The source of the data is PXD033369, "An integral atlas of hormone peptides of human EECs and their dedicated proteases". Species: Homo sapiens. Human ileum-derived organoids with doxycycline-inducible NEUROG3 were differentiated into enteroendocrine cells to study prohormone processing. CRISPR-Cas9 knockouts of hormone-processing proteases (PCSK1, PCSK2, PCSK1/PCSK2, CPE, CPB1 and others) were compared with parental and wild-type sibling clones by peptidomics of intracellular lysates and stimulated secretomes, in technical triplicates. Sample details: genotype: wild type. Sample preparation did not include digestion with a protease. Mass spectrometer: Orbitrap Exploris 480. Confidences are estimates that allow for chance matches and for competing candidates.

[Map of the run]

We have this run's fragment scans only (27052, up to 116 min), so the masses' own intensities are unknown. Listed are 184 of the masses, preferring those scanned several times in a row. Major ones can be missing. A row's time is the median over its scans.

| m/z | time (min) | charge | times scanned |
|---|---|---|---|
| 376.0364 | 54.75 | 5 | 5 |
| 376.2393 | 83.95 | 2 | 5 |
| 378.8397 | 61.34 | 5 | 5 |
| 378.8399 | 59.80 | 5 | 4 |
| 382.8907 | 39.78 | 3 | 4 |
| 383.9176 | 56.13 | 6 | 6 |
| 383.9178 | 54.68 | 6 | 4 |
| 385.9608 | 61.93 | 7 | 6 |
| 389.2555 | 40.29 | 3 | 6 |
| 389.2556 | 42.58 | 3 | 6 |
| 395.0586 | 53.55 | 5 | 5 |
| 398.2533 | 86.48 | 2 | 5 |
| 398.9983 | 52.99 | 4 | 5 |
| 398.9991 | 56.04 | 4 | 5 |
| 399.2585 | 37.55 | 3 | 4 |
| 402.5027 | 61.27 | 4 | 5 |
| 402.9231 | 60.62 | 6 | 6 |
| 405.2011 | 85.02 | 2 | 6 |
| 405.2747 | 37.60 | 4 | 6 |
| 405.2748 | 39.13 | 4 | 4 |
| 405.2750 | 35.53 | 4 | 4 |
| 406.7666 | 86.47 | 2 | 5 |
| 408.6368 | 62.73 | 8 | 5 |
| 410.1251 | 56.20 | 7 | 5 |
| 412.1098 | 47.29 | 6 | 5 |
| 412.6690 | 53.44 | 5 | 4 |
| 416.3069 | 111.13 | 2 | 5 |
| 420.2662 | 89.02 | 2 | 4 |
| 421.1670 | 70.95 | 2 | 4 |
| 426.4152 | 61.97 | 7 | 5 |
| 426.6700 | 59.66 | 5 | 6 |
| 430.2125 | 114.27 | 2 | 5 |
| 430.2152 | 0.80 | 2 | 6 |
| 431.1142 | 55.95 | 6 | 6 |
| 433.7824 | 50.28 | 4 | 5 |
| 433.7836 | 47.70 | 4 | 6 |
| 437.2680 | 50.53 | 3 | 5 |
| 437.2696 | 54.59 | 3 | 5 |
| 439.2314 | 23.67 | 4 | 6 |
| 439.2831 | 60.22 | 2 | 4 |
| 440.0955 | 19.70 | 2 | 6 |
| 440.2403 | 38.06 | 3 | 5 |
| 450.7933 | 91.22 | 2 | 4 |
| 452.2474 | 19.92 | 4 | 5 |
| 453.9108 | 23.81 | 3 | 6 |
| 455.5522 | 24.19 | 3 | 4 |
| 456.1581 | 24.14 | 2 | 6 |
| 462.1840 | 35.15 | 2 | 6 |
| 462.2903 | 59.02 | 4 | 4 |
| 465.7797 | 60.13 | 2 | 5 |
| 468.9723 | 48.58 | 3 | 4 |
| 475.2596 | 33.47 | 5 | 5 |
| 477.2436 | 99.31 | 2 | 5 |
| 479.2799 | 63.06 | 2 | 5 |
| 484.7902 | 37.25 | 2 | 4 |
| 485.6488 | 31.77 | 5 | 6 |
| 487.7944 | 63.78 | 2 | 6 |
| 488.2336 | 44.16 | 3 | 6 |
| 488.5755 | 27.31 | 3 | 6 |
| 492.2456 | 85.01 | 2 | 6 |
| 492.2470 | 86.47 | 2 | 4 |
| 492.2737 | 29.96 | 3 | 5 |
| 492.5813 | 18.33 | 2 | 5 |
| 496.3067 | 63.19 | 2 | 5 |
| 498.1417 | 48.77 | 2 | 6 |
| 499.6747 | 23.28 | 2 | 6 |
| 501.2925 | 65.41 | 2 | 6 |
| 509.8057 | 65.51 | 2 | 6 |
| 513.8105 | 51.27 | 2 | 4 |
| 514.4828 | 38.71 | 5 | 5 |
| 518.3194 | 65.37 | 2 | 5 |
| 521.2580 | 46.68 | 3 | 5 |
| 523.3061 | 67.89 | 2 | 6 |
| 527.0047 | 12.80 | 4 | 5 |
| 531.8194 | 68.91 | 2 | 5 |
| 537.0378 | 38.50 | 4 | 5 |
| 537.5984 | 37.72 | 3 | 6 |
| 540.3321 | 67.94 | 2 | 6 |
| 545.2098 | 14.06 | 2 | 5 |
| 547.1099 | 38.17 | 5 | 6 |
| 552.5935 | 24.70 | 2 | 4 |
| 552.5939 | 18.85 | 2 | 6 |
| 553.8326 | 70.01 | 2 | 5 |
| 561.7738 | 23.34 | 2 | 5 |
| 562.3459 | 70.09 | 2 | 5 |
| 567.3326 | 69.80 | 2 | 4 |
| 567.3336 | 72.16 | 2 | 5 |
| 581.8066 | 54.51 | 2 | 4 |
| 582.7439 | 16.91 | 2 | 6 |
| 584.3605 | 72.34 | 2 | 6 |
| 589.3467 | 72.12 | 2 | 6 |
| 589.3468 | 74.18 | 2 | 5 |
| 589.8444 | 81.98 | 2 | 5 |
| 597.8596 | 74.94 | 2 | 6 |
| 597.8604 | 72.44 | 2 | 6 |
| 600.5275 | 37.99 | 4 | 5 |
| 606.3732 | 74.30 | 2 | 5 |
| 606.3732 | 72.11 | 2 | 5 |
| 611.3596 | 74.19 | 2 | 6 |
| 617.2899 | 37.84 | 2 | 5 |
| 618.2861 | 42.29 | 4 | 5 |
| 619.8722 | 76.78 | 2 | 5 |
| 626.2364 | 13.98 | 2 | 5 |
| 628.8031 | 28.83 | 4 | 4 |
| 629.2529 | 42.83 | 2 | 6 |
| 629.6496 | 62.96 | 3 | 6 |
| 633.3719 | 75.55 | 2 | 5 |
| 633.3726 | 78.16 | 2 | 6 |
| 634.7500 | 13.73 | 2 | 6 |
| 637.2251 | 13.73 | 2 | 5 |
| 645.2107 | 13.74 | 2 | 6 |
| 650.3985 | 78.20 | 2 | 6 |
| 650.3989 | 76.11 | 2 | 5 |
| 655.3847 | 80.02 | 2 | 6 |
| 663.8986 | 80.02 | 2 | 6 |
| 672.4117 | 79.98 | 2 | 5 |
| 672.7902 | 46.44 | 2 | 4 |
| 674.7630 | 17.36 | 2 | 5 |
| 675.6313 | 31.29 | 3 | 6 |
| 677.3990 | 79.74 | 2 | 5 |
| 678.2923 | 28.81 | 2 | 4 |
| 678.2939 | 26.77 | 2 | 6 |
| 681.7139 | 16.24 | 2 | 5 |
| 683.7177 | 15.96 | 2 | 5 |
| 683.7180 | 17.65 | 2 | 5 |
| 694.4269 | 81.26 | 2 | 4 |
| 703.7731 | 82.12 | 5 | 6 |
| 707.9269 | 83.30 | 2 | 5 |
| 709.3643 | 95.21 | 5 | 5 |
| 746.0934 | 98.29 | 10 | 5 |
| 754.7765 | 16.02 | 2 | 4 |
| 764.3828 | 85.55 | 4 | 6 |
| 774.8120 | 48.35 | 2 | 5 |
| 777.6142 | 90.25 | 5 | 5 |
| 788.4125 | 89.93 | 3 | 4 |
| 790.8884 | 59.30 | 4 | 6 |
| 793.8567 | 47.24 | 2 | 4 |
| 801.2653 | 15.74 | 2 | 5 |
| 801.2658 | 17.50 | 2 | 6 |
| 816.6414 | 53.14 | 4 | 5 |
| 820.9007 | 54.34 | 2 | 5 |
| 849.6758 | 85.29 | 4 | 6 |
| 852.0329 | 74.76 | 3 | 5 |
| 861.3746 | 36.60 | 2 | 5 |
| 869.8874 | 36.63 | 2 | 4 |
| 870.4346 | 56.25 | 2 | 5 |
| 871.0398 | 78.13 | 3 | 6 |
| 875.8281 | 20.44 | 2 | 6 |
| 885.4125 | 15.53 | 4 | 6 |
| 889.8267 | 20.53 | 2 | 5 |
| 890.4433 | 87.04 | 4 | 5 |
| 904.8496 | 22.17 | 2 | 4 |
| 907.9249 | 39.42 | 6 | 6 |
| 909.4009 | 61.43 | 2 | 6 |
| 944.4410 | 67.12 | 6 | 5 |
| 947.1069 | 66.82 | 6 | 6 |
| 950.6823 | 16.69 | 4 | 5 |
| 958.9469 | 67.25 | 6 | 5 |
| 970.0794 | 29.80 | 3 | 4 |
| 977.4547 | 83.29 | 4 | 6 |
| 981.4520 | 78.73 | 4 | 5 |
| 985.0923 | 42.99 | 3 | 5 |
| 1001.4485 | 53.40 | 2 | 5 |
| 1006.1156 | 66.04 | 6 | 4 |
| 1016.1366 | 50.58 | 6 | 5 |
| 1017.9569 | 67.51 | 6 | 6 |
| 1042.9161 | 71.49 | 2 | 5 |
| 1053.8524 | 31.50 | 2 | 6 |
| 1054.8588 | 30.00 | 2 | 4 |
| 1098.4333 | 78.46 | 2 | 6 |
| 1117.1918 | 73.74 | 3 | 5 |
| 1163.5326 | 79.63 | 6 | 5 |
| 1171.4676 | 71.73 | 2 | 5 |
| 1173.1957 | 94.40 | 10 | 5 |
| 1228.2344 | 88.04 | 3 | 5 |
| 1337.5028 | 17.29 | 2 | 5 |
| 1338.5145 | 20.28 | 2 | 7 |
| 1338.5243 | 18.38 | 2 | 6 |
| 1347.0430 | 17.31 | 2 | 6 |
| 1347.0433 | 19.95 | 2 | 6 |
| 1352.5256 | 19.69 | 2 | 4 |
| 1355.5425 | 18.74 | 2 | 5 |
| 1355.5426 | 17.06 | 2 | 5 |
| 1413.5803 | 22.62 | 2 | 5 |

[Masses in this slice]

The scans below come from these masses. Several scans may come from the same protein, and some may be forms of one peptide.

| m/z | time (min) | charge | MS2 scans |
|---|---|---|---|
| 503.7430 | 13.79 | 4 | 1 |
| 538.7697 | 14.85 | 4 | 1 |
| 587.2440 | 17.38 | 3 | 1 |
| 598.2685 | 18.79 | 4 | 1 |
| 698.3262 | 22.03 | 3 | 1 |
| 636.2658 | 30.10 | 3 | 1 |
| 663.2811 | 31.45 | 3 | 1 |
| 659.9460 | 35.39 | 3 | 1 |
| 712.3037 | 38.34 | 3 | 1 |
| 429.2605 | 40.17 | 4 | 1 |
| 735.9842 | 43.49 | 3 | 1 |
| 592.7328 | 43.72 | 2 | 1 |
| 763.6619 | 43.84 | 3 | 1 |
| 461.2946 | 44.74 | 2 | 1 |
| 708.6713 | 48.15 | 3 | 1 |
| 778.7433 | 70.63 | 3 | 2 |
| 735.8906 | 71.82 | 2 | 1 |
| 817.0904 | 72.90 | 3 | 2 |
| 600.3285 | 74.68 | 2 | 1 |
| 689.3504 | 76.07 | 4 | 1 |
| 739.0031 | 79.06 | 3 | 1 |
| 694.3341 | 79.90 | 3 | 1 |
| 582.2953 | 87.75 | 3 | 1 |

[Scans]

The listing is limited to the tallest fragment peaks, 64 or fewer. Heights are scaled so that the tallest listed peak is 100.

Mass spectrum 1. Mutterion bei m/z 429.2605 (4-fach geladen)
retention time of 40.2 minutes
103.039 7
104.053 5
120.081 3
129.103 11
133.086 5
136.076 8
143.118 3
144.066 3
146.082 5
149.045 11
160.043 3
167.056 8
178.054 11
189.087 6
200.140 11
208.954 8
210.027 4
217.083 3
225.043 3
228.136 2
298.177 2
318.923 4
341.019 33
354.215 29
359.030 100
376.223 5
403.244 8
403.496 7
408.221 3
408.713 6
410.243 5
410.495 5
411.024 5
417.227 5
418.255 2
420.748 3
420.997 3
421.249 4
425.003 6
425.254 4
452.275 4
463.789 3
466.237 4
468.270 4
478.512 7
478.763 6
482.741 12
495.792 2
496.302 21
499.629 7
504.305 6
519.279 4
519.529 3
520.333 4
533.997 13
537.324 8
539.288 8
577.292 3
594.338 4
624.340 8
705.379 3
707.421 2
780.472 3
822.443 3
Sequence: NLARVPKLDLKRQY, 0.99
Protein: Secretogranin-1 (CHGB, P05060)
Peak labels: 136.076 imm Y, 200.140 a2+, 228.136 b2+, 354.215 y5++, 425.003 precursor-NH3++++, 425.254 precursor-NH3++++ isotope, 466.237 y3+, 468.270 y7++, 495.792 b9-NH3++, 496.302 y12+++, 504.305 b9++, 533.997 y13+++, 594.338 y4+, 707.421 y5+, 822.443 y6+

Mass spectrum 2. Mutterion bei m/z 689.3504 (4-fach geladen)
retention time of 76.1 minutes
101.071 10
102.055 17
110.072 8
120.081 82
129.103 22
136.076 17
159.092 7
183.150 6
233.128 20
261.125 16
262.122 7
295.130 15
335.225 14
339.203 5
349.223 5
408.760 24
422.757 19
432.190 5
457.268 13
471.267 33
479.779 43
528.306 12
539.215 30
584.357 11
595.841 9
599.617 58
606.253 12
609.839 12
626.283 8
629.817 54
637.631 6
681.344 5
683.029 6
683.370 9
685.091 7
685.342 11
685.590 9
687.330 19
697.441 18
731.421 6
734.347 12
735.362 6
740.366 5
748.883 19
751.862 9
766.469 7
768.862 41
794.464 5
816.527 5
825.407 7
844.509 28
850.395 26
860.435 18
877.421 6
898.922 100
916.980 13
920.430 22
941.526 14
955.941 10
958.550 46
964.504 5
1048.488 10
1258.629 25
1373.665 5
Sequence: KRLGELFNPYYDPLQWKSSHFE, 0.99
Protein: Secretogranin-1 (CHGB, P05060)
Peak labels: 101.071 imm Q, 102.055 imm E, 110.072 imm H, 120.081 imm F, 136.076 imm Y, 159.092 imm W, 233.128 int(PY-CO), 261.125 int(PY), 262.122 int(FN), 295.130 y2+, 339.203 int(PLQ), 349.223 b6++, 422.757 b7++, 432.190 y3+, 471.267 b8-NH3++, 479.779 b8++, 528.306 b9++, 539.215 int(PYYD), 584.357 b5+, 599.617 y14+++, 606.253 y5+, 609.839 b10++, 629.817 y10++, 637.631 y15+++, 685.091 precursor-NH3++++, 685.342 precursor-NH3++++ isotope, 685.590 precursor-NH3++++ 2nd isotope, 687.330 y11++, 697.441 b6+, 734.347 y6+, 740.366 b12-NH3++, 748.883 b12++, 768.862 y12++, 844.509 b7+, 850.395 y13++, 898.922 y14++, 920.430 y7+, 941.526 b8-NH3+, 955.941 y15++, 958.550 b8+, 1048.488 y8+, 1258.629 y10+, 1373.665 y11+

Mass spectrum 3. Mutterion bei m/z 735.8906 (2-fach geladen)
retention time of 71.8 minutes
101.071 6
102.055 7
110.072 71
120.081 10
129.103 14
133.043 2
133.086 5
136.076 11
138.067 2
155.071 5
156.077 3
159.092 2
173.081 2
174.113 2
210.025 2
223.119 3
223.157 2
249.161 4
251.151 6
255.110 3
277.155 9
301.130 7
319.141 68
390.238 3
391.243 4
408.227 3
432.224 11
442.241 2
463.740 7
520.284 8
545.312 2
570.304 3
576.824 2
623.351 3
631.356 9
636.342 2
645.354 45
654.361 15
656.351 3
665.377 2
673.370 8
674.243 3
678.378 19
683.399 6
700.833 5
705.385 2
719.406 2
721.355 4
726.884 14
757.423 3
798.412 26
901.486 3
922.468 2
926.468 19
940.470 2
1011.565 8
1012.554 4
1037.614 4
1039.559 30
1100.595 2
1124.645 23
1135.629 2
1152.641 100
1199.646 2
Sequence: DRVAQLDQLLHY, 0.99
Protein: Secretogranin-1 (CHGB, P05060)
Peak labels: 101.071 imm Q, 110.072 imm H, 136.076 imm Y, 223.157 int(LH-CO), 251.151 int(LH), 255.110 b2-NH3+, 301.130 y2-H2O+, 319.141 y2+, 432.224 y3+, 442.241 b4+, 463.740 b8++, 520.284 b9++, 545.312 y4+, 570.304 b5+, 576.824 b10++, 636.342 b11-H2O++, 645.354 b11++, 656.351 y5-NH3+, 665.377 b6-H2O+, 673.370 y5+, 678.378 y11++, 726.884 precursor-H2O++, 798.412 b7+, 901.486 y7+, 926.468 b8+, 1011.565 a9+, 1039.559 b9+, 1124.645 a10+, 1135.629 b10-NH3+, 1152.641 b10+, 1199.646 y10+

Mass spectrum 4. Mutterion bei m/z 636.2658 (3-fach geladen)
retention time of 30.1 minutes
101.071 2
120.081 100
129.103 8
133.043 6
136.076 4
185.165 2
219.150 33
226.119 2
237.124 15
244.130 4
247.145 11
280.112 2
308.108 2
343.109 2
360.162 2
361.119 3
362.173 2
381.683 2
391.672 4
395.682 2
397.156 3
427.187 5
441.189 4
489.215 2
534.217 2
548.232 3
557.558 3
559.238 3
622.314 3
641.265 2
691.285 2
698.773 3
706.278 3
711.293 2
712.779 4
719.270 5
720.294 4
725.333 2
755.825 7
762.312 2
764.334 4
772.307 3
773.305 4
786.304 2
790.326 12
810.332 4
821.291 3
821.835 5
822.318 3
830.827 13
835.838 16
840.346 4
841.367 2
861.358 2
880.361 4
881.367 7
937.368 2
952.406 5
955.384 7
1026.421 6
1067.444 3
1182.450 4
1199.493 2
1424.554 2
Sequence: FVDKC[Carbamidomethyl]C[Carbamidomethyl]AADDKEAC[Carbamidomethyl]FA, 0.99
Protein: Albumin (ALB, P02769, Bos taurus), a common contaminant
Peak labels: 120.081 imm F, 133.043 imm C(cam), 219.150 a2+, 237.124 y2+, 244.130 int(DK), 247.145 b2+, 280.112 int(C[Carbamidomethyl]F-CO), 308.108 int(C[Carbamidomethyl]F), 343.109 int(EAC[Carbamidomethyl]-H2O), 361.119 int(EAC[Carbamidomethyl]), 362.173 b3+, 397.156 y3+, 441.189 b7++, 489.215 int(KEAC[Carbamidomethyl]), 534.217 b9++, 711.293 b12-H2O++, 720.294 b12++, 725.333 y6+, 755.825 b13++, 773.305 y13++, 810.332 b6+, 822.318 y14-NH3++, 830.827 y14++, 835.838 b14++, 840.346 y7+, 880.361 y15++, 881.367 b7+, 937.368 y8-H2O+, 952.406 b8+, 955.384 y8+, 1026.421 y9+, 1067.444 b9+, 1182.450 b10+

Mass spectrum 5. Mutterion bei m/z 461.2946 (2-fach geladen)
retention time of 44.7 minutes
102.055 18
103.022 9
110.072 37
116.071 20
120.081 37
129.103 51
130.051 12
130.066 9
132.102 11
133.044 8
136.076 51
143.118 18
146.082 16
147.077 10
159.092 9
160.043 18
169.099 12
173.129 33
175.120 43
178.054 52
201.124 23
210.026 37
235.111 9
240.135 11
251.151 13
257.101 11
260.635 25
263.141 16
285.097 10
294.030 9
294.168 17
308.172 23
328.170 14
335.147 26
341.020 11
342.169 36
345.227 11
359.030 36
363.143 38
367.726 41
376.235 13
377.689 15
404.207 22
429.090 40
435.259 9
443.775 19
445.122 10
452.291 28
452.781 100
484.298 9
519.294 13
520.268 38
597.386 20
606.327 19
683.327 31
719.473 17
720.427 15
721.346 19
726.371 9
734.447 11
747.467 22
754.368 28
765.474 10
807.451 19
Sequence: GLHLRGIR, 0.70
Protein: Tubulointerstitial nephritis antigen-like (TINAGL1, Q9GZM7), if the peptide is right
Peak labels: 110.072 imm H, 143.118 a2+, 175.120 y1+, 308.172 b3+, 345.227 y3+, 367.726 y6-NH3++, 376.235 y6++, 452.291 precursor-H2O++, 452.781 precursor-NH3++, 484.298 y4-NH3+, 597.386 y5-NH3+, 719.473 a7+, 734.447 y6-NH3+, 747.467 b7+

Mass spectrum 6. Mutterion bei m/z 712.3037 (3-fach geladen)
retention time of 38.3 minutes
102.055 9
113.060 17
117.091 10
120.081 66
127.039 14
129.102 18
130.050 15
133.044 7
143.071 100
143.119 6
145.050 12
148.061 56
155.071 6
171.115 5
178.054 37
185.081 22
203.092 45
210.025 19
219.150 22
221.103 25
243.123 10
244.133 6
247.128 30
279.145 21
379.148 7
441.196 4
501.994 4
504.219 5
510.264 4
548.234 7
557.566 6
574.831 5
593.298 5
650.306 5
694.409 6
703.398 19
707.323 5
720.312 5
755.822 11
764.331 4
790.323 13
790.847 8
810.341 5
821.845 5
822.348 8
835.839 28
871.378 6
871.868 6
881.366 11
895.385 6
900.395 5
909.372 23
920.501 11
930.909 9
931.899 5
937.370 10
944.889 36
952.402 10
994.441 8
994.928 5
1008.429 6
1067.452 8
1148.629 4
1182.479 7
Against scan 4, this peptide measures about 228.11 Da heavier. The peaks in common include that scan's b6+, b7+, b8+, b13++ and b14++.
Sequence: FVDKC[Carbamidomethyl]C[Carbamidomethyl]AADDKEAC[Carbamidomethyl]FAVE, 0.99
Protein: Albumin (ALB, P02769, Bos taurus), a common contaminant
Peak labels: 102.055 imm E, 120.081 imm F, 130.050 y1-H2O+, 133.044 imm C(cam), 148.061 y1+, 219.150 a2+, 247.128 y2+, 379.148 int(AC[Carbamidomethyl]F), 650.306 b5+, 720.312 b12++, 755.822 b13++, 810.341 b6+, 835.839 b14++, 881.366 b7+, 909.372 b15++, 944.889 b16++, 952.402 b8+, 1182.479 b10+

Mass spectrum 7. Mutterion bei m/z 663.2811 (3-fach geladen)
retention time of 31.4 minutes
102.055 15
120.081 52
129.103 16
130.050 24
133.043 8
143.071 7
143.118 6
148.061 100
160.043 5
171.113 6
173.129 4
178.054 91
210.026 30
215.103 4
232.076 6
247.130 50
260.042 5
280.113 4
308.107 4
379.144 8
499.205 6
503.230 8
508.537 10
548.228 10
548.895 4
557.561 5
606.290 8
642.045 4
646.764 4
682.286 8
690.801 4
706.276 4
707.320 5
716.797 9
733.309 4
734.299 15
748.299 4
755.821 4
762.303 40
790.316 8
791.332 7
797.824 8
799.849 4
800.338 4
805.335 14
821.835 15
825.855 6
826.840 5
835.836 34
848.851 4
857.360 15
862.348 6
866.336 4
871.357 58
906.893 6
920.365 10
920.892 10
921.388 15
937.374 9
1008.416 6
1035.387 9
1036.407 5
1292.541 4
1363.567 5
Relative to scan 6, this peptide measures about 147.07 Da lighter. Shared peaks include scan 6's y1+ and y2+. Moved by the same mass, divided by the ion's charge: scan 6's b5+ to 503.230 (b4+ here), b7+ to 734.299 (b6+ here), b8+ to 805.335 (b7+ here), b12++ to 646.764 (b11++ here), b13++ to 682.286 (b12++ here).
Sequence: VDKC[Carbamidomethyl]C[Carbamidomethyl]AADDKEAC[Carbamidomethyl]FAVE, 0.99
Protein: Albumin (ALB, P02769, Bos taurus), a common contaminant
Peak labels: 102.055 imm E, 120.081 imm F, 130.050 y1-H2O+, 133.043 imm C(cam), 143.118 int(AV-CO), 148.061 y1+, 171.113 int(AV), 215.103 b2+, 232.076 int(C[Carbamidomethyl]A), 247.130 y2+, 280.113 int(C[Carbamidomethyl]F-CO), 308.107 int(C[Carbamidomethyl]F), 379.144 int(AC[Carbamidomethyl]F), 503.230 b4+, 646.764 b11++, 682.286 b12++, 734.299 b6+, 762.303 b13++, 805.335 b7+, 826.840 b14-H2O++, 835.836 b14++, 862.348 b15-H2O++, 871.357 b15++, 920.365 b8+, 920.892 b16++, 921.388 b16++ isotope, 1035.387 b9+, 1292.541 b11+, 1363.567 b12+

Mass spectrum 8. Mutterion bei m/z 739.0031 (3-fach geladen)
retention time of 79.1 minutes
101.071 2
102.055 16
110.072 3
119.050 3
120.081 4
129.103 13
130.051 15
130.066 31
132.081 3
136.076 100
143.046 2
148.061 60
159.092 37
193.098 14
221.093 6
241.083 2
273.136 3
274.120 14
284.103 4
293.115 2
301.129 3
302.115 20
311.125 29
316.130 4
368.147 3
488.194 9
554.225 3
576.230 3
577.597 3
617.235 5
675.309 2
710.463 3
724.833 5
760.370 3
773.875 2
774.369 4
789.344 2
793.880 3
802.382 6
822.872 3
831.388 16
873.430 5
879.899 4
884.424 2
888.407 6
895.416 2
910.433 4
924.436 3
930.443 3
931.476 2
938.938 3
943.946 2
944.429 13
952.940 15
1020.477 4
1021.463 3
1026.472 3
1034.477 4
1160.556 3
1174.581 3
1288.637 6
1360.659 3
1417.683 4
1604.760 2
Sequence: DWWEKKPFSEDVNWGYE, 0.99
Protein: Secretogranin-1 (CHGB, P05060)
Peak labels: 102.055 imm E, 120.081 imm F, 130.051 y1-H2O+, 136.076 imm Y, 148.061 y1+, 159.092 imm W, 193.098 int(GY-CO), 221.093 int(GY), 273.136 int(NW-CO), 274.120 a2+, 284.103 b2-H2O+, 293.115 y2-H2O+, 301.129 int(NW), 302.115 b2+, 311.125 y2+, 316.130 int(WE), 368.147 y3+, 488.194 b3+, 554.225 y4+, 576.230 int(PFSED), 617.235 b4+, 724.833 b11++, 774.369 b12++, 822.872 b13-NH3++, 831.388 b13++, 873.430 b6+, 924.436 b14++, 944.429 b15-NH3++, 952.940 b15++, 1034.477 b16++

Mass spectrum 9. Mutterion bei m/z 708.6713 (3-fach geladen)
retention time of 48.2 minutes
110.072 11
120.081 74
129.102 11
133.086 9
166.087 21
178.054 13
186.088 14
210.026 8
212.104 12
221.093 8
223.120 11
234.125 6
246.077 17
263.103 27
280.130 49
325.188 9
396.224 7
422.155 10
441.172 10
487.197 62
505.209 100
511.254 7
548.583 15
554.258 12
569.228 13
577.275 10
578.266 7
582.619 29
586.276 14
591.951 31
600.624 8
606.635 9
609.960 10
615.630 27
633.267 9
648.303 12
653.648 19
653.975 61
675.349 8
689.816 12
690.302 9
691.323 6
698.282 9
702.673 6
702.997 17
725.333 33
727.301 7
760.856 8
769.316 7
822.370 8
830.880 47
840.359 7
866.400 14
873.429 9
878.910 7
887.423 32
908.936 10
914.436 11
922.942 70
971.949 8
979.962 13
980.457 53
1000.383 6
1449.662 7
Sequence: DTSHQEAAC[Carbamidomethyl]HKIAPNLANF, 0.99
Protein: Alpha-1-antiproteinase (SERPINA1, P34955, Bos taurus), a common contaminant
Peak labels: 110.072 imm H, 120.081 imm F, 166.087 y1+, 186.088 int(AN), 212.104 int(PN), 221.093 b4++, 263.103 y2-NH3+, 280.130 y2+, 325.188 int(PNL), 396.224 int(IAPN), 441.172 b4+, 569.228 b5+, 633.267 b11++, 675.349 y6+, 689.816 b12++, 698.282 b6+, 702.673 precursor-H2O+++, 702.997 precursor-NH3+++, 725.333 b13++, 769.316 b7+, 822.370 b15-NH3++, 830.880 b15++, 840.359 b8+, 878.910 b16-NH3++, 887.423 b16++, 914.436 b17-NH3++, 922.942 b17++, 979.962 b18++, 1000.383 b9+, 1449.662 b13+

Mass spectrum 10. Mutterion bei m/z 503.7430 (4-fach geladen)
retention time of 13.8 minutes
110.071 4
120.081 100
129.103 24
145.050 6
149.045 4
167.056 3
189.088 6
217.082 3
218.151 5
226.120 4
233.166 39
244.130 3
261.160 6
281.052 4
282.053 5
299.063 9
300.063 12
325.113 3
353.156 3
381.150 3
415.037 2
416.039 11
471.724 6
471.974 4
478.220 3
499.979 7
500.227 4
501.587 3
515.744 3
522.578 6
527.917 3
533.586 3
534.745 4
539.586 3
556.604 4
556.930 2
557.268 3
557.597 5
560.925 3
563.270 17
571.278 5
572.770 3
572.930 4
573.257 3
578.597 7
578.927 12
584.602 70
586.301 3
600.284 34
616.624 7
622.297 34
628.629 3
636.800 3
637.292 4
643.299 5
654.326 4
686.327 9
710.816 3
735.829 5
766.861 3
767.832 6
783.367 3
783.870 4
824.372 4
Sequence: FLGEGHHRVQENQM[Oxidation]DKA, 0.90
Protein: Secretogranin-1 (CHGB, P05060)
Peak labels: 110.071 imm H, 120.081 imm F, 218.151 y2+, 233.166 a2+, 244.130 int(DK), 261.160 b2+, 381.150 int(GEGH), 522.578 y13+++, 584.602 y15+++, 622.297 y16+++, 654.326 y11-CH4SO++, 686.327 y11++, 783.367 y13++, 783.870 y13++ isotope

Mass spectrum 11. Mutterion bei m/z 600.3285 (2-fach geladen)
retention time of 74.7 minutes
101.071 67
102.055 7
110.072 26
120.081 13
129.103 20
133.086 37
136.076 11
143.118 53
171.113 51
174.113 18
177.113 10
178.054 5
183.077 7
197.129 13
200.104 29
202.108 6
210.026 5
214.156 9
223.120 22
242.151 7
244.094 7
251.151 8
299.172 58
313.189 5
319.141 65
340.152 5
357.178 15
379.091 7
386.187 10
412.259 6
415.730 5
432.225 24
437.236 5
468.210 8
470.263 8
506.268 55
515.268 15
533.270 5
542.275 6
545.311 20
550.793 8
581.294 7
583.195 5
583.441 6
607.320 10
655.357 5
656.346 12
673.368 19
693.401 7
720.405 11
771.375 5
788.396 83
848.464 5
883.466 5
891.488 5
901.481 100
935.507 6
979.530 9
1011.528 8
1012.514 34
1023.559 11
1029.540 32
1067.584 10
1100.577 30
Against scan 3, the neutral mass is about 271.12 Da lighter. Shared peaks include that scan's y2+, y3+, y4+, y5+ and y7+. Shifted by that mass: scan 3's b4+ to 171.113 (b2+ here), b5+ to 299.172 (b3+ here).
Sequence: VAQLDQLLHY, 0.99
Protein: Secretogranin-1 (CHGB, P05060)
Peak labels: 101.071 imm Q, 110.072 imm H, 136.076 imm Y, 143.118 a2+, 171.113 b2+, 200.104 int(AQ), 214.156 int(QL-CO), 242.151 int(QL), 244.094 int(DQ), 251.151 int(LH), 299.172 b3+, 313.189 int(AQL), 319.141 y2+, 357.178 int(QLD), 386.187 y6-NH3++, 412.259 b4+, 432.225 y3+, 470.263 int(LDQL), 506.268 y8-H2O++, 515.268 y8++, 542.275 y9-NH3++, 545.311 y4+, 550.793 y9++, 656.346 y5-NH3+, 673.368 y5+, 771.375 y6-NH3+, 788.396 y6+, 883.466 y7-H2O+, 901.481 y7+, 1011.528 y8-H2O+, 1012.514 y8-NH3+, 1029.540 y8+, 1100.577 y9+

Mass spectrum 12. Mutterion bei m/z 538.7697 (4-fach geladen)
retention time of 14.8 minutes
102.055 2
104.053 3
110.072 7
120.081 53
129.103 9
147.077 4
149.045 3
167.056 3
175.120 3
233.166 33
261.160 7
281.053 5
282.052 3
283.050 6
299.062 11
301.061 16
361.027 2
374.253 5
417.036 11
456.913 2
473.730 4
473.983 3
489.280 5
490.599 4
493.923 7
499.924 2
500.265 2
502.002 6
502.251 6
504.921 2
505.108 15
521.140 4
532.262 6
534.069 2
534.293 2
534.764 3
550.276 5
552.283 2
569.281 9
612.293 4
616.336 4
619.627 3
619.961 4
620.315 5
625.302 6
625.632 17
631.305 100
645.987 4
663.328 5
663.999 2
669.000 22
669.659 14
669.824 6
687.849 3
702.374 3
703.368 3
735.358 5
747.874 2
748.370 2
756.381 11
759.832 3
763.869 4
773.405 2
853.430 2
Compared with scan 10, the neutral mass is about 140.11 Da heavier. Recurring here: that scan's b2+. Shifted by that mass, divided by the ion's charge: scan 10's y11++ to 756.381 (y12++ here), y13++ to 853.430 (y14++ here), y13+++ to 569.281 (y14+++ here), y15+++ to 631.305 (y16+++ here), y16+++ to 669.000 (y17+++ here).
Sequence: FLGEGHHRVQENQMDKAR, 0.99
Protein: Secretogranin-1 (CHGB, P05060)
Peak labels: 102.055 imm E, 104.053 imm M, 110.072 imm H, 120.081 imm F, 175.120 y1+, 233.166 a2+, 261.160 b2+, 374.253 y3+, 473.730 y16++++, 473.983 y16++++ isotope, 489.280 y4+, 502.002 y17++++, 502.251 y17++++ isotope, 550.276 y13+++, 569.281 y14+++, 612.293 y15+++, 620.315 y5+, 631.305 y16+++, 669.000 y17+++, 687.849 y11++, 747.874 y12-NH3++, 748.370 y6+, 756.381 y12++, 853.430 y14++

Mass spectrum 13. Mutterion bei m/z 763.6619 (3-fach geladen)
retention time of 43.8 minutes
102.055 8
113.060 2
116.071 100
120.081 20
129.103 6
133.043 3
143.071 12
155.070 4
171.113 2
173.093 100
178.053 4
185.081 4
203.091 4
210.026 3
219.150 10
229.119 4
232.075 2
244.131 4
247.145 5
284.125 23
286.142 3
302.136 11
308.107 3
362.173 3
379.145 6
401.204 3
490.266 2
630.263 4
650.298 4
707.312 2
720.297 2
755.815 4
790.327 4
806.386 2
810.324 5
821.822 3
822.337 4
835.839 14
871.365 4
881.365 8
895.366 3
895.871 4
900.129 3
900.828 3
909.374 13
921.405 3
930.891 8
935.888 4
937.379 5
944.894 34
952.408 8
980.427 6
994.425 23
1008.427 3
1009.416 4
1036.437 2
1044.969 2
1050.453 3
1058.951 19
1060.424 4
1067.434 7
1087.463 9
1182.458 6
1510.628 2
Against scan 6, this peptide measures about 154.07 Da heavier. Recurring here: scan 6's b7+, b8+, b10+, b12++, b13++, b14++, b15++ and b16++. Moved by the same mass: that scan's y1+ to 302.136 (y3+ here), y2+ to 401.204 (y4+ here).
Sequence: FVDKC[Carbamidomethyl]C[Carbamidomethyl]AADDKEAC[Carbamidomethyl]FAVEGP, 0.99
Protein: Albumin (ALB, P02769, Bos taurus), a common contaminant
Peak labels: 102.055 imm E, 116.071 y1+, 120.081 imm F, 133.043 imm C(cam), 171.113 int(AV), 173.093 y2+, 219.150 a2+, 229.119 int(VE), 232.075 int(C[Carbamidomethyl]A), 244.131 int(DK), 247.145 b2+, 284.125 y3-H2O+, 286.142 int(VEG), 302.136 y3+, 308.107 int(C[Carbamidomethyl]F), 362.173 b3+, 379.145 int(AC[Carbamidomethyl]F), 401.204 y4+, 490.266 b4+, 650.298 b5+, 720.297 b12++, 755.815 b13++, 810.324 b6+, 835.839 b14++, 881.365 b7+, 909.374 b15++, 935.888 b16-H2O++, 944.894 b16++, 952.408 b8+, 994.425 b17++, 1058.951 b18++, 1067.434 b9+, 1087.463 b19++, 1182.458 b10+, 1510.628 b13+

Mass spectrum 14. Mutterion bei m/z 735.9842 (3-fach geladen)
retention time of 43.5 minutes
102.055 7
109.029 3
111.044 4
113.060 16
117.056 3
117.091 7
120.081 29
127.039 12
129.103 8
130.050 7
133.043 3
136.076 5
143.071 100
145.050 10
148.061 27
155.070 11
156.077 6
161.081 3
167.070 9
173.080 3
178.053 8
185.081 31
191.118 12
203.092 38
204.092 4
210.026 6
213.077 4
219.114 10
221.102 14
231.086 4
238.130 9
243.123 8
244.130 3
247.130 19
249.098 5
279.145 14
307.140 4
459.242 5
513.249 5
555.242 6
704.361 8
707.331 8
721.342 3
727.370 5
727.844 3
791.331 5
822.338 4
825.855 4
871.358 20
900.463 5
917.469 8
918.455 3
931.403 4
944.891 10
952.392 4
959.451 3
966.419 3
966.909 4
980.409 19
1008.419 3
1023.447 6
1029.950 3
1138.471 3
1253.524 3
Against scan 6, the neutral mass is about 71.04 Da heavier. Shared peaks include that scan's y1+ and y2+. Shifted by that mass, divided by the ion's charge: scan 6's b5+ to 721.342 (b6+ here), b8+ to 1023.447 (b9+ here), b14++ to 871.358 (b15++ here), b15++ to 944.891 (b16++ here), b16++ to 980.409 (b17++ here).
Sequence: AFVDKC[Carbamidomethyl]C[Carbamidomethyl]AADDKEAC[Carbamidomethyl]FAVE, 0.99
Protein: Albumin (ALB, P02769, Bos taurus), a common contaminant
Peak labels: 102.055 imm E, 120.081 imm F, 130.050 y1-H2O+, 133.043 imm C(cam), 148.061 y1+, 191.118 a2+, 219.114 b2+, 247.130 y2+, 721.342 b6+, 871.358 b15++, 944.891 b16++, 980.409 b17++, 1023.447 b9+, 1029.950 b18++, 1138.471 b10+

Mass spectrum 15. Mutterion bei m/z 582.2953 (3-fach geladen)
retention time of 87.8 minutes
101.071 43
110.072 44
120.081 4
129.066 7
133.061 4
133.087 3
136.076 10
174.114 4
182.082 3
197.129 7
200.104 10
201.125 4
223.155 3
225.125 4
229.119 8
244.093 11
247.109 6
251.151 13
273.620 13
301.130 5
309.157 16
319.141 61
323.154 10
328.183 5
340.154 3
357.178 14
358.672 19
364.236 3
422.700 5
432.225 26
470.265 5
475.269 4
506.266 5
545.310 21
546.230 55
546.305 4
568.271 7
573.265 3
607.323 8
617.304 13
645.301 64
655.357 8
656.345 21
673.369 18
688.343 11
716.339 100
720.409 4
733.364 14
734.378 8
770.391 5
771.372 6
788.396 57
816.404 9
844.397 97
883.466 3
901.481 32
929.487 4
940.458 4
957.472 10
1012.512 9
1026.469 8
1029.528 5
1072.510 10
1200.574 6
Compared with scan 3, the neutral mass is about 274.10 Da heavier. Shared peaks include that scan's y2+, y3+, y4+, y5+ and y7+. Moved by the same mass: scan 3's b4+ to 716.339 (b6+ here), b5+ to 844.397 (b7+ here), b7+ to 1072.510 (b9+ here), b8+ to 1200.574 (b10+ here).
Sequence: [Gln->pyro-Glu]-QYDRVAQLDQLLHY, 0.99
Protein: Secretogranin-1 (CHGB, P05060)
Peak labels: 101.071 imm Q, 110.072 imm H, 136.076 imm Y, 182.082 y1+, 200.104 int(AQ), 201.125 int(LD-CO), 223.155 int(LH-CO), 229.119 int(LD), 244.093 int(DQ), 247.109 a2+, 251.151 int(LH), 273.620 b4++, 301.130 y2-H2O+, 319.141 y2+, 323.154 b5++, 357.178 int(QLD), 358.672 b6++, 364.236 int(LLH), 422.700 b7++, 432.225 y3+, 470.265 int(LDQL), 506.266 y8-H2O++, 545.310 y4+, 546.230 b4+, 617.304 a5+, 645.301 b5+, 656.345 y5-NH3+, 673.369 y5+, 688.343 a6+, 716.339 b6+, 770.391 y6-H2O+, 771.372 y6-NH3+, 788.396 y6+, 816.404 a7+, 844.397 b7+, 883.466 y7-H2O+, 901.481 y7+, 940.458 b8-NH3+, 1012.512 y8-NH3+, 1072.510 b9+, 1200.574 b10+

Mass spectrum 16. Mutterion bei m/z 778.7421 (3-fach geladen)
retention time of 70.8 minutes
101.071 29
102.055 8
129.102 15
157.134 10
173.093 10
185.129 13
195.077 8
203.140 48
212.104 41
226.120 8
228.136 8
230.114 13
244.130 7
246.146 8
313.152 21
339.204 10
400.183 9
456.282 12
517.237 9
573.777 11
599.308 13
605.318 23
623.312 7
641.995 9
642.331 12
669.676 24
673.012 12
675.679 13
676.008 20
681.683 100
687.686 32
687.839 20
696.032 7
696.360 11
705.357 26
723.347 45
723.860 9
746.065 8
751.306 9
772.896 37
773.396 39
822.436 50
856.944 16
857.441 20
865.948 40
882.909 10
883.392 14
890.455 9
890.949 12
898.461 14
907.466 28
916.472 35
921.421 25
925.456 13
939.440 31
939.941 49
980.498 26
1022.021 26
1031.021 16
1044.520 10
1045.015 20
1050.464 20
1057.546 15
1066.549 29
Sequence: DKEAC[Carbamidomethyl]FAVEGPKLVVSTQTALA, 0.99
Protein: Albumin (ALB, P02769, Bos taurus), a common contaminant
Peak labels: 101.071 imm Q, 102.055 imm E, 173.093 int(TA), 185.129 y2-H2O+, 203.140 y2+, 212.104 int(TQ-H2O), 226.120 b2-H2O+, 230.114 int(TQ), 244.130 b2+, 751.306 b6+, 772.896 b14++, 773.396 y8-NH3+, 822.436 b15++, 856.944 b16-H2O++, 857.441 b16-NH3++, 865.948 b16++, 907.466 b17-H2O++, 916.472 b17++, 921.421 b8+, 980.498 b18++, 1022.021 b19-H2O++, 1031.021 b19++, 1050.464 b9+, 1057.546 b20-H2O++, 1066.549 b20++

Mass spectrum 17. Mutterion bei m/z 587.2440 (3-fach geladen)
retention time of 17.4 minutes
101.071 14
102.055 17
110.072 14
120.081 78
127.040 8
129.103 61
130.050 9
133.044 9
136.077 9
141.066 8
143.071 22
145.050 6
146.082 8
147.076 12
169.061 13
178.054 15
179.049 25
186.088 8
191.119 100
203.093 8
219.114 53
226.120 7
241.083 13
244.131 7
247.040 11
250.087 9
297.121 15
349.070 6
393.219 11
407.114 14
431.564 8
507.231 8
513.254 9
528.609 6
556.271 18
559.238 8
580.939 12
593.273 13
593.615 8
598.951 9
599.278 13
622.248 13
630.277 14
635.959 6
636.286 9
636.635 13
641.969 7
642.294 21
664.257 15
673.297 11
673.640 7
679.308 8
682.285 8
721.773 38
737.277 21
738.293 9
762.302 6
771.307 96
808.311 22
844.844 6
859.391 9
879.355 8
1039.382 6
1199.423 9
Sequence: AFVDKC[Carbamidomethyl]C[Carbamidomethyl]AADDKEAC[Carbamidomethyl], 0.99
Protein: Albumin (ALB, P02769, Bos taurus), a common contaminant
Peak labels: 102.055 imm E, 120.081 imm F, 133.044 imm C(cam), 179.049 y1+, 191.119 a2+, 219.114 b2+, 244.131 int(DK), 250.087 y2+, 507.231 y4+, 622.248 y5+, 664.257 y11++, 682.285 b12-H2O++, 721.773 y12++, 737.277 y6+, 762.302 y13-H2O++, 771.307 y13++, 808.311 y7+, 844.844 y14++, 879.355 y8+, 1039.382 y9+, 1199.423 y10+

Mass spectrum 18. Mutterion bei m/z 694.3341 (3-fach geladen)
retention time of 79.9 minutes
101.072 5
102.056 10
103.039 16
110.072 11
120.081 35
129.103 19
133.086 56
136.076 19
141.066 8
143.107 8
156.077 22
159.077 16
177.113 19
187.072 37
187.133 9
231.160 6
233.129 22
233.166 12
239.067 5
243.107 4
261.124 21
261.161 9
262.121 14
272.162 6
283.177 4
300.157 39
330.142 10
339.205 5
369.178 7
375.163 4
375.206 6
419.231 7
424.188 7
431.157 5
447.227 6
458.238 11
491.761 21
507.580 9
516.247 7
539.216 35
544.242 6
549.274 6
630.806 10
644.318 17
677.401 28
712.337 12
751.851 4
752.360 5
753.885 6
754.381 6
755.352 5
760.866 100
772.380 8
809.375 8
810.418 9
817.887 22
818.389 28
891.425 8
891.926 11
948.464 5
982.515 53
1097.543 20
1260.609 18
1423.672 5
Sequence: GELFNPYYDPLQWKSSH, 0.99
Protein: Secretogranin-1 (CHGB, P05060)
Peak labels: 101.072 imm Q, 102.056 imm E, 110.072 imm H, 120.081 imm F, 136.076 imm Y, 156.077 y1+, 159.077 a2+, 187.072 b2+, 233.129 int(PY-CO), 233.166 int(LF-CO), 243.107 y2+, 261.124 int(PY), 261.161 int(LF), 262.121 int(FN), 272.162 a3+, 300.157 b3+, 330.142 y3+, 339.205 int(PLQ), 375.206 int(LFN), 419.231 a4+, 424.188 int(PYY), 447.227 b4+, 458.238 y4+, 491.761 y8++, 539.216 int(PYYD), 544.242 b5-NH3+, 549.274 y9++, 630.806 y10++, 644.318 y5+, 712.337 y11++, 755.352 y6-NH3+, 760.866 y12++, 772.380 y6+, 809.375 y13-NH3++, 817.887 y13++, 818.389 y13++ isotope, 891.425 y14++, 891.926 y14++ isotope, 982.515 y8+, 1097.543 y9+, 1260.609 y10+, 1423.672 y11+

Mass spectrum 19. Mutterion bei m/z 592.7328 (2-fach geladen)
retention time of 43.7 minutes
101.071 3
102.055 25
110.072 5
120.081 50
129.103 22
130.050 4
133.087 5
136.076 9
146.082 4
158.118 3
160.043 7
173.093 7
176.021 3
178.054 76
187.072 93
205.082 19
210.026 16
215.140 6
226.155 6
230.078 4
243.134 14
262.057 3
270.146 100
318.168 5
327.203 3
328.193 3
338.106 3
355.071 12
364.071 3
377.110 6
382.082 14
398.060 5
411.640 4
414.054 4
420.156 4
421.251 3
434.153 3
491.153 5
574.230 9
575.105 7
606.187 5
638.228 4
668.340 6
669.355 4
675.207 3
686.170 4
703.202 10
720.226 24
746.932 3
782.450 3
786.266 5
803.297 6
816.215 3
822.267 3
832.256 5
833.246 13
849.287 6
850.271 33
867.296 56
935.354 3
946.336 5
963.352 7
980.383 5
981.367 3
Sequence: DNM[Oxidation]NDNFLEG, 0.99
Protein: Secretogranin-1 (CHGB, P05060)
Peak labels: 102.055 imm E, 120.081 imm F, 187.072 y2-H2O+, 205.082 y2+, 215.140 int(LE-CO), 230.078 b2+, 243.134 int(LE), 318.168 y3+, 377.110 b3+, 491.153 b4+, 606.187 b5+, 703.202 b6-NH3+, 720.226 b6+, 803.297 b7-CH4SO+, 849.287 b7-H2O+, 850.271 b7-NH3+, 867.296 b7+, 963.352 b8-NH3+, 980.383 b8+

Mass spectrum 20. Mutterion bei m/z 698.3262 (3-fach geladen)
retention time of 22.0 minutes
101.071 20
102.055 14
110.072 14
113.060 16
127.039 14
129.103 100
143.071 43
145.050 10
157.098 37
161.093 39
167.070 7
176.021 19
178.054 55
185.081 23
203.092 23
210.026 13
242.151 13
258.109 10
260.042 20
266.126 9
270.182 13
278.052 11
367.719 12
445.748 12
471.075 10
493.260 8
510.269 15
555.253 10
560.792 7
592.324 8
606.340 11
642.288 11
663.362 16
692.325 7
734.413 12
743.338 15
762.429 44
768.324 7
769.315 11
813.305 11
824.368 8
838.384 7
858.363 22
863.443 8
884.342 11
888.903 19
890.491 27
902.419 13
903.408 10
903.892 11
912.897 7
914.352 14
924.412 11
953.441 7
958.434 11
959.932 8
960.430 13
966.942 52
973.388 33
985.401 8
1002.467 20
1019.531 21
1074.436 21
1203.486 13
Sequence: GVLQGHAVQETDDTSHQEAA, 0.99
Protein: Alpha-1-antiproteinase (SERPINA1, P34955, Bos taurus), a common contaminant
Peak labels: 101.071 imm Q, 102.055 imm E, 110.072 imm H, 129.103 a2+, 157.098 b2+, 161.093 y2+, 242.151 int(LQ), 258.109 int(QE), 266.126 int(HQ), 270.182 b3+, 445.748 b9++, 510.269 b10++, 555.253 y5+, 560.792 b11++, 592.324 b6+, 642.288 y6+, 663.362 b7+, 692.325 precursor-H2O+++, 743.338 y7+, 762.429 b8+, 838.384 b16++, 858.363 y8+, 890.491 b9+, 902.419 b17++, 903.892 y17-NH3++, 958.434 b18-NH3++, 959.932 y18-H2O++, 960.430 y18-NH3++, 966.942 b18++, 973.388 y9+, 1002.467 b19++, 1019.531 b10+, 1074.436 y10+, 1203.486 y11+

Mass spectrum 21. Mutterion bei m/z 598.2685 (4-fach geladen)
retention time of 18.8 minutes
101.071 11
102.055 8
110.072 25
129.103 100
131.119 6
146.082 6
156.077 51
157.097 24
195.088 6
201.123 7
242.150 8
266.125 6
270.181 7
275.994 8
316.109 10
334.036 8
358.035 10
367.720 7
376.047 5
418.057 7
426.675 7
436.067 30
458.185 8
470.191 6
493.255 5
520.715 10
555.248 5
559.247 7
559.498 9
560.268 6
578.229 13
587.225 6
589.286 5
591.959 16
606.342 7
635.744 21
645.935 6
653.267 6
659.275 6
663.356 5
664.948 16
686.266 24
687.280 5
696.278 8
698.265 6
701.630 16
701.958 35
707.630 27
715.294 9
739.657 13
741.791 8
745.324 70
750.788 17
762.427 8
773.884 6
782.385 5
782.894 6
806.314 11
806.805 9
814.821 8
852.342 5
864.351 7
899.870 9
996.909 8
Relative to scan 20, this peptide measures about 297.09 Da heavier. The peaks in common include that scan's b2+, b3+, b7+ and b8+. Shifted by that mass: scan 20's y2+ to 458.185 (y4+ here), y5+ to 852.342 (y7+ here).
Sequence: GVLQGHAVQETDDTSHQEAAC[Carbamidomethyl]H, 0.99
Protein: Alpha-1-antiproteinase (SERPINA1, P34955, Bos taurus), a common contaminant
Peak labels: 101.071 imm Q, 102.055 imm E, 110.072 imm H, 129.103 a2+, 156.077 y1+, 157.097 b2+, 195.088 int(GH), 242.150 int(LQ), 266.125 int(HQ), 270.181 b3+, 316.109 y2+, 426.675 y7++, 458.185 y4+, 470.191 y8++, 520.715 y9++, 559.247 y20++++, 559.498 y20++++ isotope, 578.229 y10++, 587.225 y5+, 635.744 y11++, 645.935 y17+++, 663.356 b7+, 664.948 y18+++, 686.266 y12++, 707.630 y19+++, 745.324 y20+++, 750.788 y13++, 762.427 b8+, 814.821 y14++, 852.342 y7+, 864.351 y15++, 899.870 y16++, 996.909 y18++

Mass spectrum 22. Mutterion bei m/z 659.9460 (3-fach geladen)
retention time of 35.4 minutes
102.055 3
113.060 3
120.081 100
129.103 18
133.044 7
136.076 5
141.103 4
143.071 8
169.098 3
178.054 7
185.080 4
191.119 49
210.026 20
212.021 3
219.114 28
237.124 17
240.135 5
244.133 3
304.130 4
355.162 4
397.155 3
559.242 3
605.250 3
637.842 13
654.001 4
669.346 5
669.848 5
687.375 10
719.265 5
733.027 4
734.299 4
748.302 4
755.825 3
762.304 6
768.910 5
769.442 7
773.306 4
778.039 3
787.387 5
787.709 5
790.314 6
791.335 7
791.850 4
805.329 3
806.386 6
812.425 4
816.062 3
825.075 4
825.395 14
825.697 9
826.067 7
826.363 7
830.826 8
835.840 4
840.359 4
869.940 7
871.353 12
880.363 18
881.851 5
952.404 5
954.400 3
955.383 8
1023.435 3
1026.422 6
Compared with scan 4, this peptide measures about 71.04 Da heavier. Recurring here: that scan's y2+, y3+, y7+, y8+, y9+, y13++, y14++ and y15++. Moved by the same mass, divided by the ion's charge: scan 4's b7+ to 952.404 (b8+ here), b8+ to 1023.435 (b9+ here), b12++ to 755.825 (b13++ here), b13++ to 791.335 (b14++ here), b14++ to 871.353 (b15++ here).
Sequence: AFVDKC[Carbamidomethyl]C[Carbamidomethyl]AADDKEAC[Carbamidomethyl]FA, 0.99
Protein: Albumin (ALB, P02769, Bos taurus), a common contaminant
Peak labels: 102.055 imm E, 120.081 imm F, 133.044 imm C(cam), 191.119 a2+, 219.114 b2+, 237.124 y2+, 397.155 y3+, 755.825 b13++, 773.306 y13++, 791.335 b14++, 830.826 y14++, 840.359 y7+, 871.353 b15++, 880.363 y15++, 952.404 b8+, 955.383 y8+, 1023.435 b9+, 1026.422 y9+

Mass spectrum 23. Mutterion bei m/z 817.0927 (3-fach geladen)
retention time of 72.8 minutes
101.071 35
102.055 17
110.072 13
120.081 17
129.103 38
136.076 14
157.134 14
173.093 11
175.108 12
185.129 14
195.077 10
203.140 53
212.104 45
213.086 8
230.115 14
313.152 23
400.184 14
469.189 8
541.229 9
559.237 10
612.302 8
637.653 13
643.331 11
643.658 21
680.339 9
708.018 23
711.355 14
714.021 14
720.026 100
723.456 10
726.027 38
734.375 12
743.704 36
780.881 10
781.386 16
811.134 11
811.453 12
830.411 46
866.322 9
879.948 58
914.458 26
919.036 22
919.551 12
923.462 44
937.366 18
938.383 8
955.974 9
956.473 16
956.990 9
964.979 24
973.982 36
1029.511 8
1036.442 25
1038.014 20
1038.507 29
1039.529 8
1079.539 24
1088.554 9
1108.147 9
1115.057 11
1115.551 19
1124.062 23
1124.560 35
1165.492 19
Compared with scan 16, the neutral mass is about 115.05 Da heavier. The peaks in common include scan 16's y2+. Shifted by that mass, divided by the ion's charge: that scan's b9+ to 1165.492 (b10+ here), b14++ to 830.411 (b15++ here), b15++ to 879.948 (b16++ here), b16++ to 923.462 (b17++ here), b17++ to 973.982 (b18++ here).
Sequence: DDKEAC[Carbamidomethyl]FAVEGPKLVVSTQTALA, 0.90
Protein: Albumin (ALB, P02769, Bos taurus), a common contaminant
Peak labels: 101.071 imm Q, 102.055 imm E, 120.081 imm F, 185.129 y2-H2O+, 203.140 y2+, 469.189 b8++, 541.229 b5-H2O+, 559.237 b5+, 780.881 b14++, 781.386 b14++ isotope, 830.411 b15++, 866.322 b7+, 879.948 b16++, 914.458 b17-H2O++, 923.462 b17++, 937.366 b8+, 964.979 b18-H2O++, 973.982 b18++, 1029.511 b19-NH3++, 1036.442 b9+, 1038.014 b19++, 1038.507 b19++ isotope, 1079.539 b20-H2O++, 1088.554 b20++, 1115.057 b21-H2O++, 1115.551 b21-NH3++, 1124.062 b21++, 1124.560 b21++ isotope, 1165.492 b10+

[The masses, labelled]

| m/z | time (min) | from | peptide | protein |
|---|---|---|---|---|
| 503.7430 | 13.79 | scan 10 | FLGEGHHRVQENQM[Oxidation]DKA | CHGB |
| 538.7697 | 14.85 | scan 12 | FLGEGHHRVQENQMDKAR | CHGB |
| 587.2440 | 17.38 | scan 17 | AFVDKC[Carbamidomethyl]C[Carbamidomethyl]AADDKEAC[Carbamidomethyl] | ALB of Bos taurus, a contaminant |
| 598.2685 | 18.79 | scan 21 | GVLQGHAVQETDDTSHQEAAC[Carbamidomethyl]H | SERPINA1 of Bos taurus, a contaminant |
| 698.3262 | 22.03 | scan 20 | GVLQGHAVQETDDTSHQEAA | SERPINA1 of Bos taurus, a contaminant |
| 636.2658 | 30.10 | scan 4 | FVDKC[Carbamidomethyl]C[Carbamidomethyl]AADDKEAC[Carbamidomethyl]FA | ALB of Bos taurus, a contaminant |
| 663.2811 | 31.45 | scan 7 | VDKC[Carbamidomethyl]C[Carbamidomethyl]AADDKEAC[Carbamidomethyl]FAVE | ALB of Bos taurus, a contaminant |
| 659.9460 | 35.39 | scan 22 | AFVDKC[Carbamidomethyl]C[Carbamidomethyl]AADDKEAC[Carbamidomethyl]FA | ALB of Bos taurus, a contaminant |
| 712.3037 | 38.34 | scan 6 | FVDKC[Carbamidomethyl]C[Carbamidomethyl]AADDKEAC[Carbamidomethyl]FAVE | ALB of Bos taurus, a contaminant |
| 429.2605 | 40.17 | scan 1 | NLARVPKLDLKRQY | CHGB |
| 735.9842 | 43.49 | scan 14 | AFVDKC[Carbamidomethyl]C[Carbamidomethyl]AADDKEAC[Carbamidomethyl]FAVE | ALB of Bos taurus, a contaminant |
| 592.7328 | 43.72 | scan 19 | DNM[Oxidation]NDNFLEG | CHGB |
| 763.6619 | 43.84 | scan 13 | FVDKC[Carbamidomethyl]C[Carbamidomethyl]AADDKEAC[Carbamidomethyl]FAVEGP | ALB of Bos taurus, a contaminant |
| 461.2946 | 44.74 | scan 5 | GLHLRGIR (uncertain) | TINAGL1, if the peptide is right |
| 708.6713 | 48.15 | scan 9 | DTSHQEAAC[Carbamidomethyl]HKIAPNLANF | SERPINA1 of Bos taurus, a contaminant |
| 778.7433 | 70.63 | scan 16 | DKEAC[Carbamidomethyl]FAVEGPKLVVSTQTALA | ALB of Bos taurus, a contaminant |
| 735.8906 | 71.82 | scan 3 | DRVAQLDQLLHY | CHGB |
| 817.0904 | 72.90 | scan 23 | DDKEAC[Carbamidomethyl]FAVEGPKLVVSTQTALA | ALB of Bos taurus, a contaminant |
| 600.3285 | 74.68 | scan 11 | VAQLDQLLHY | CHGB |
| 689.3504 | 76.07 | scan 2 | KRLGELFNPYYDPLQWKSSHFE | CHGB |
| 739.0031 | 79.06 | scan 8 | DWWEKKPFSEDVNWGYE | CHGB |
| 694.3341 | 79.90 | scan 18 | GELFNPYYDPLQWKSSH | CHGB |
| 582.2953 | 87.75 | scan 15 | [Gln->pyro-Glu]-QYDRVAQLDQLLHY | CHGB |

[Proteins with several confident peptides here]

- Scans 1, 2, 3, 8, 10, 11, 12, 15, 18 and 19: 10 peptides of Secretogranin-1 (CHGB, P05060). These scans cover residues 440-457, 516-537, 540-549, 569-585 and 588-613 of its 677 residues.
- Scans 4, 6, 7, 13, 14, 16, 17, 22 and 23: 9 peptides of Albumin (ALB, P02769, Bos taurus), a common contaminant. These scans cover residues 576-607 of its 607 residues.
- Scans 9, 20 and 21: 3 peptides of Alpha-1-antiproteinase (SERPINA1, P34955, Bos taurus), a common contaminant. These scans cover residues 25-55 of its 416 residues.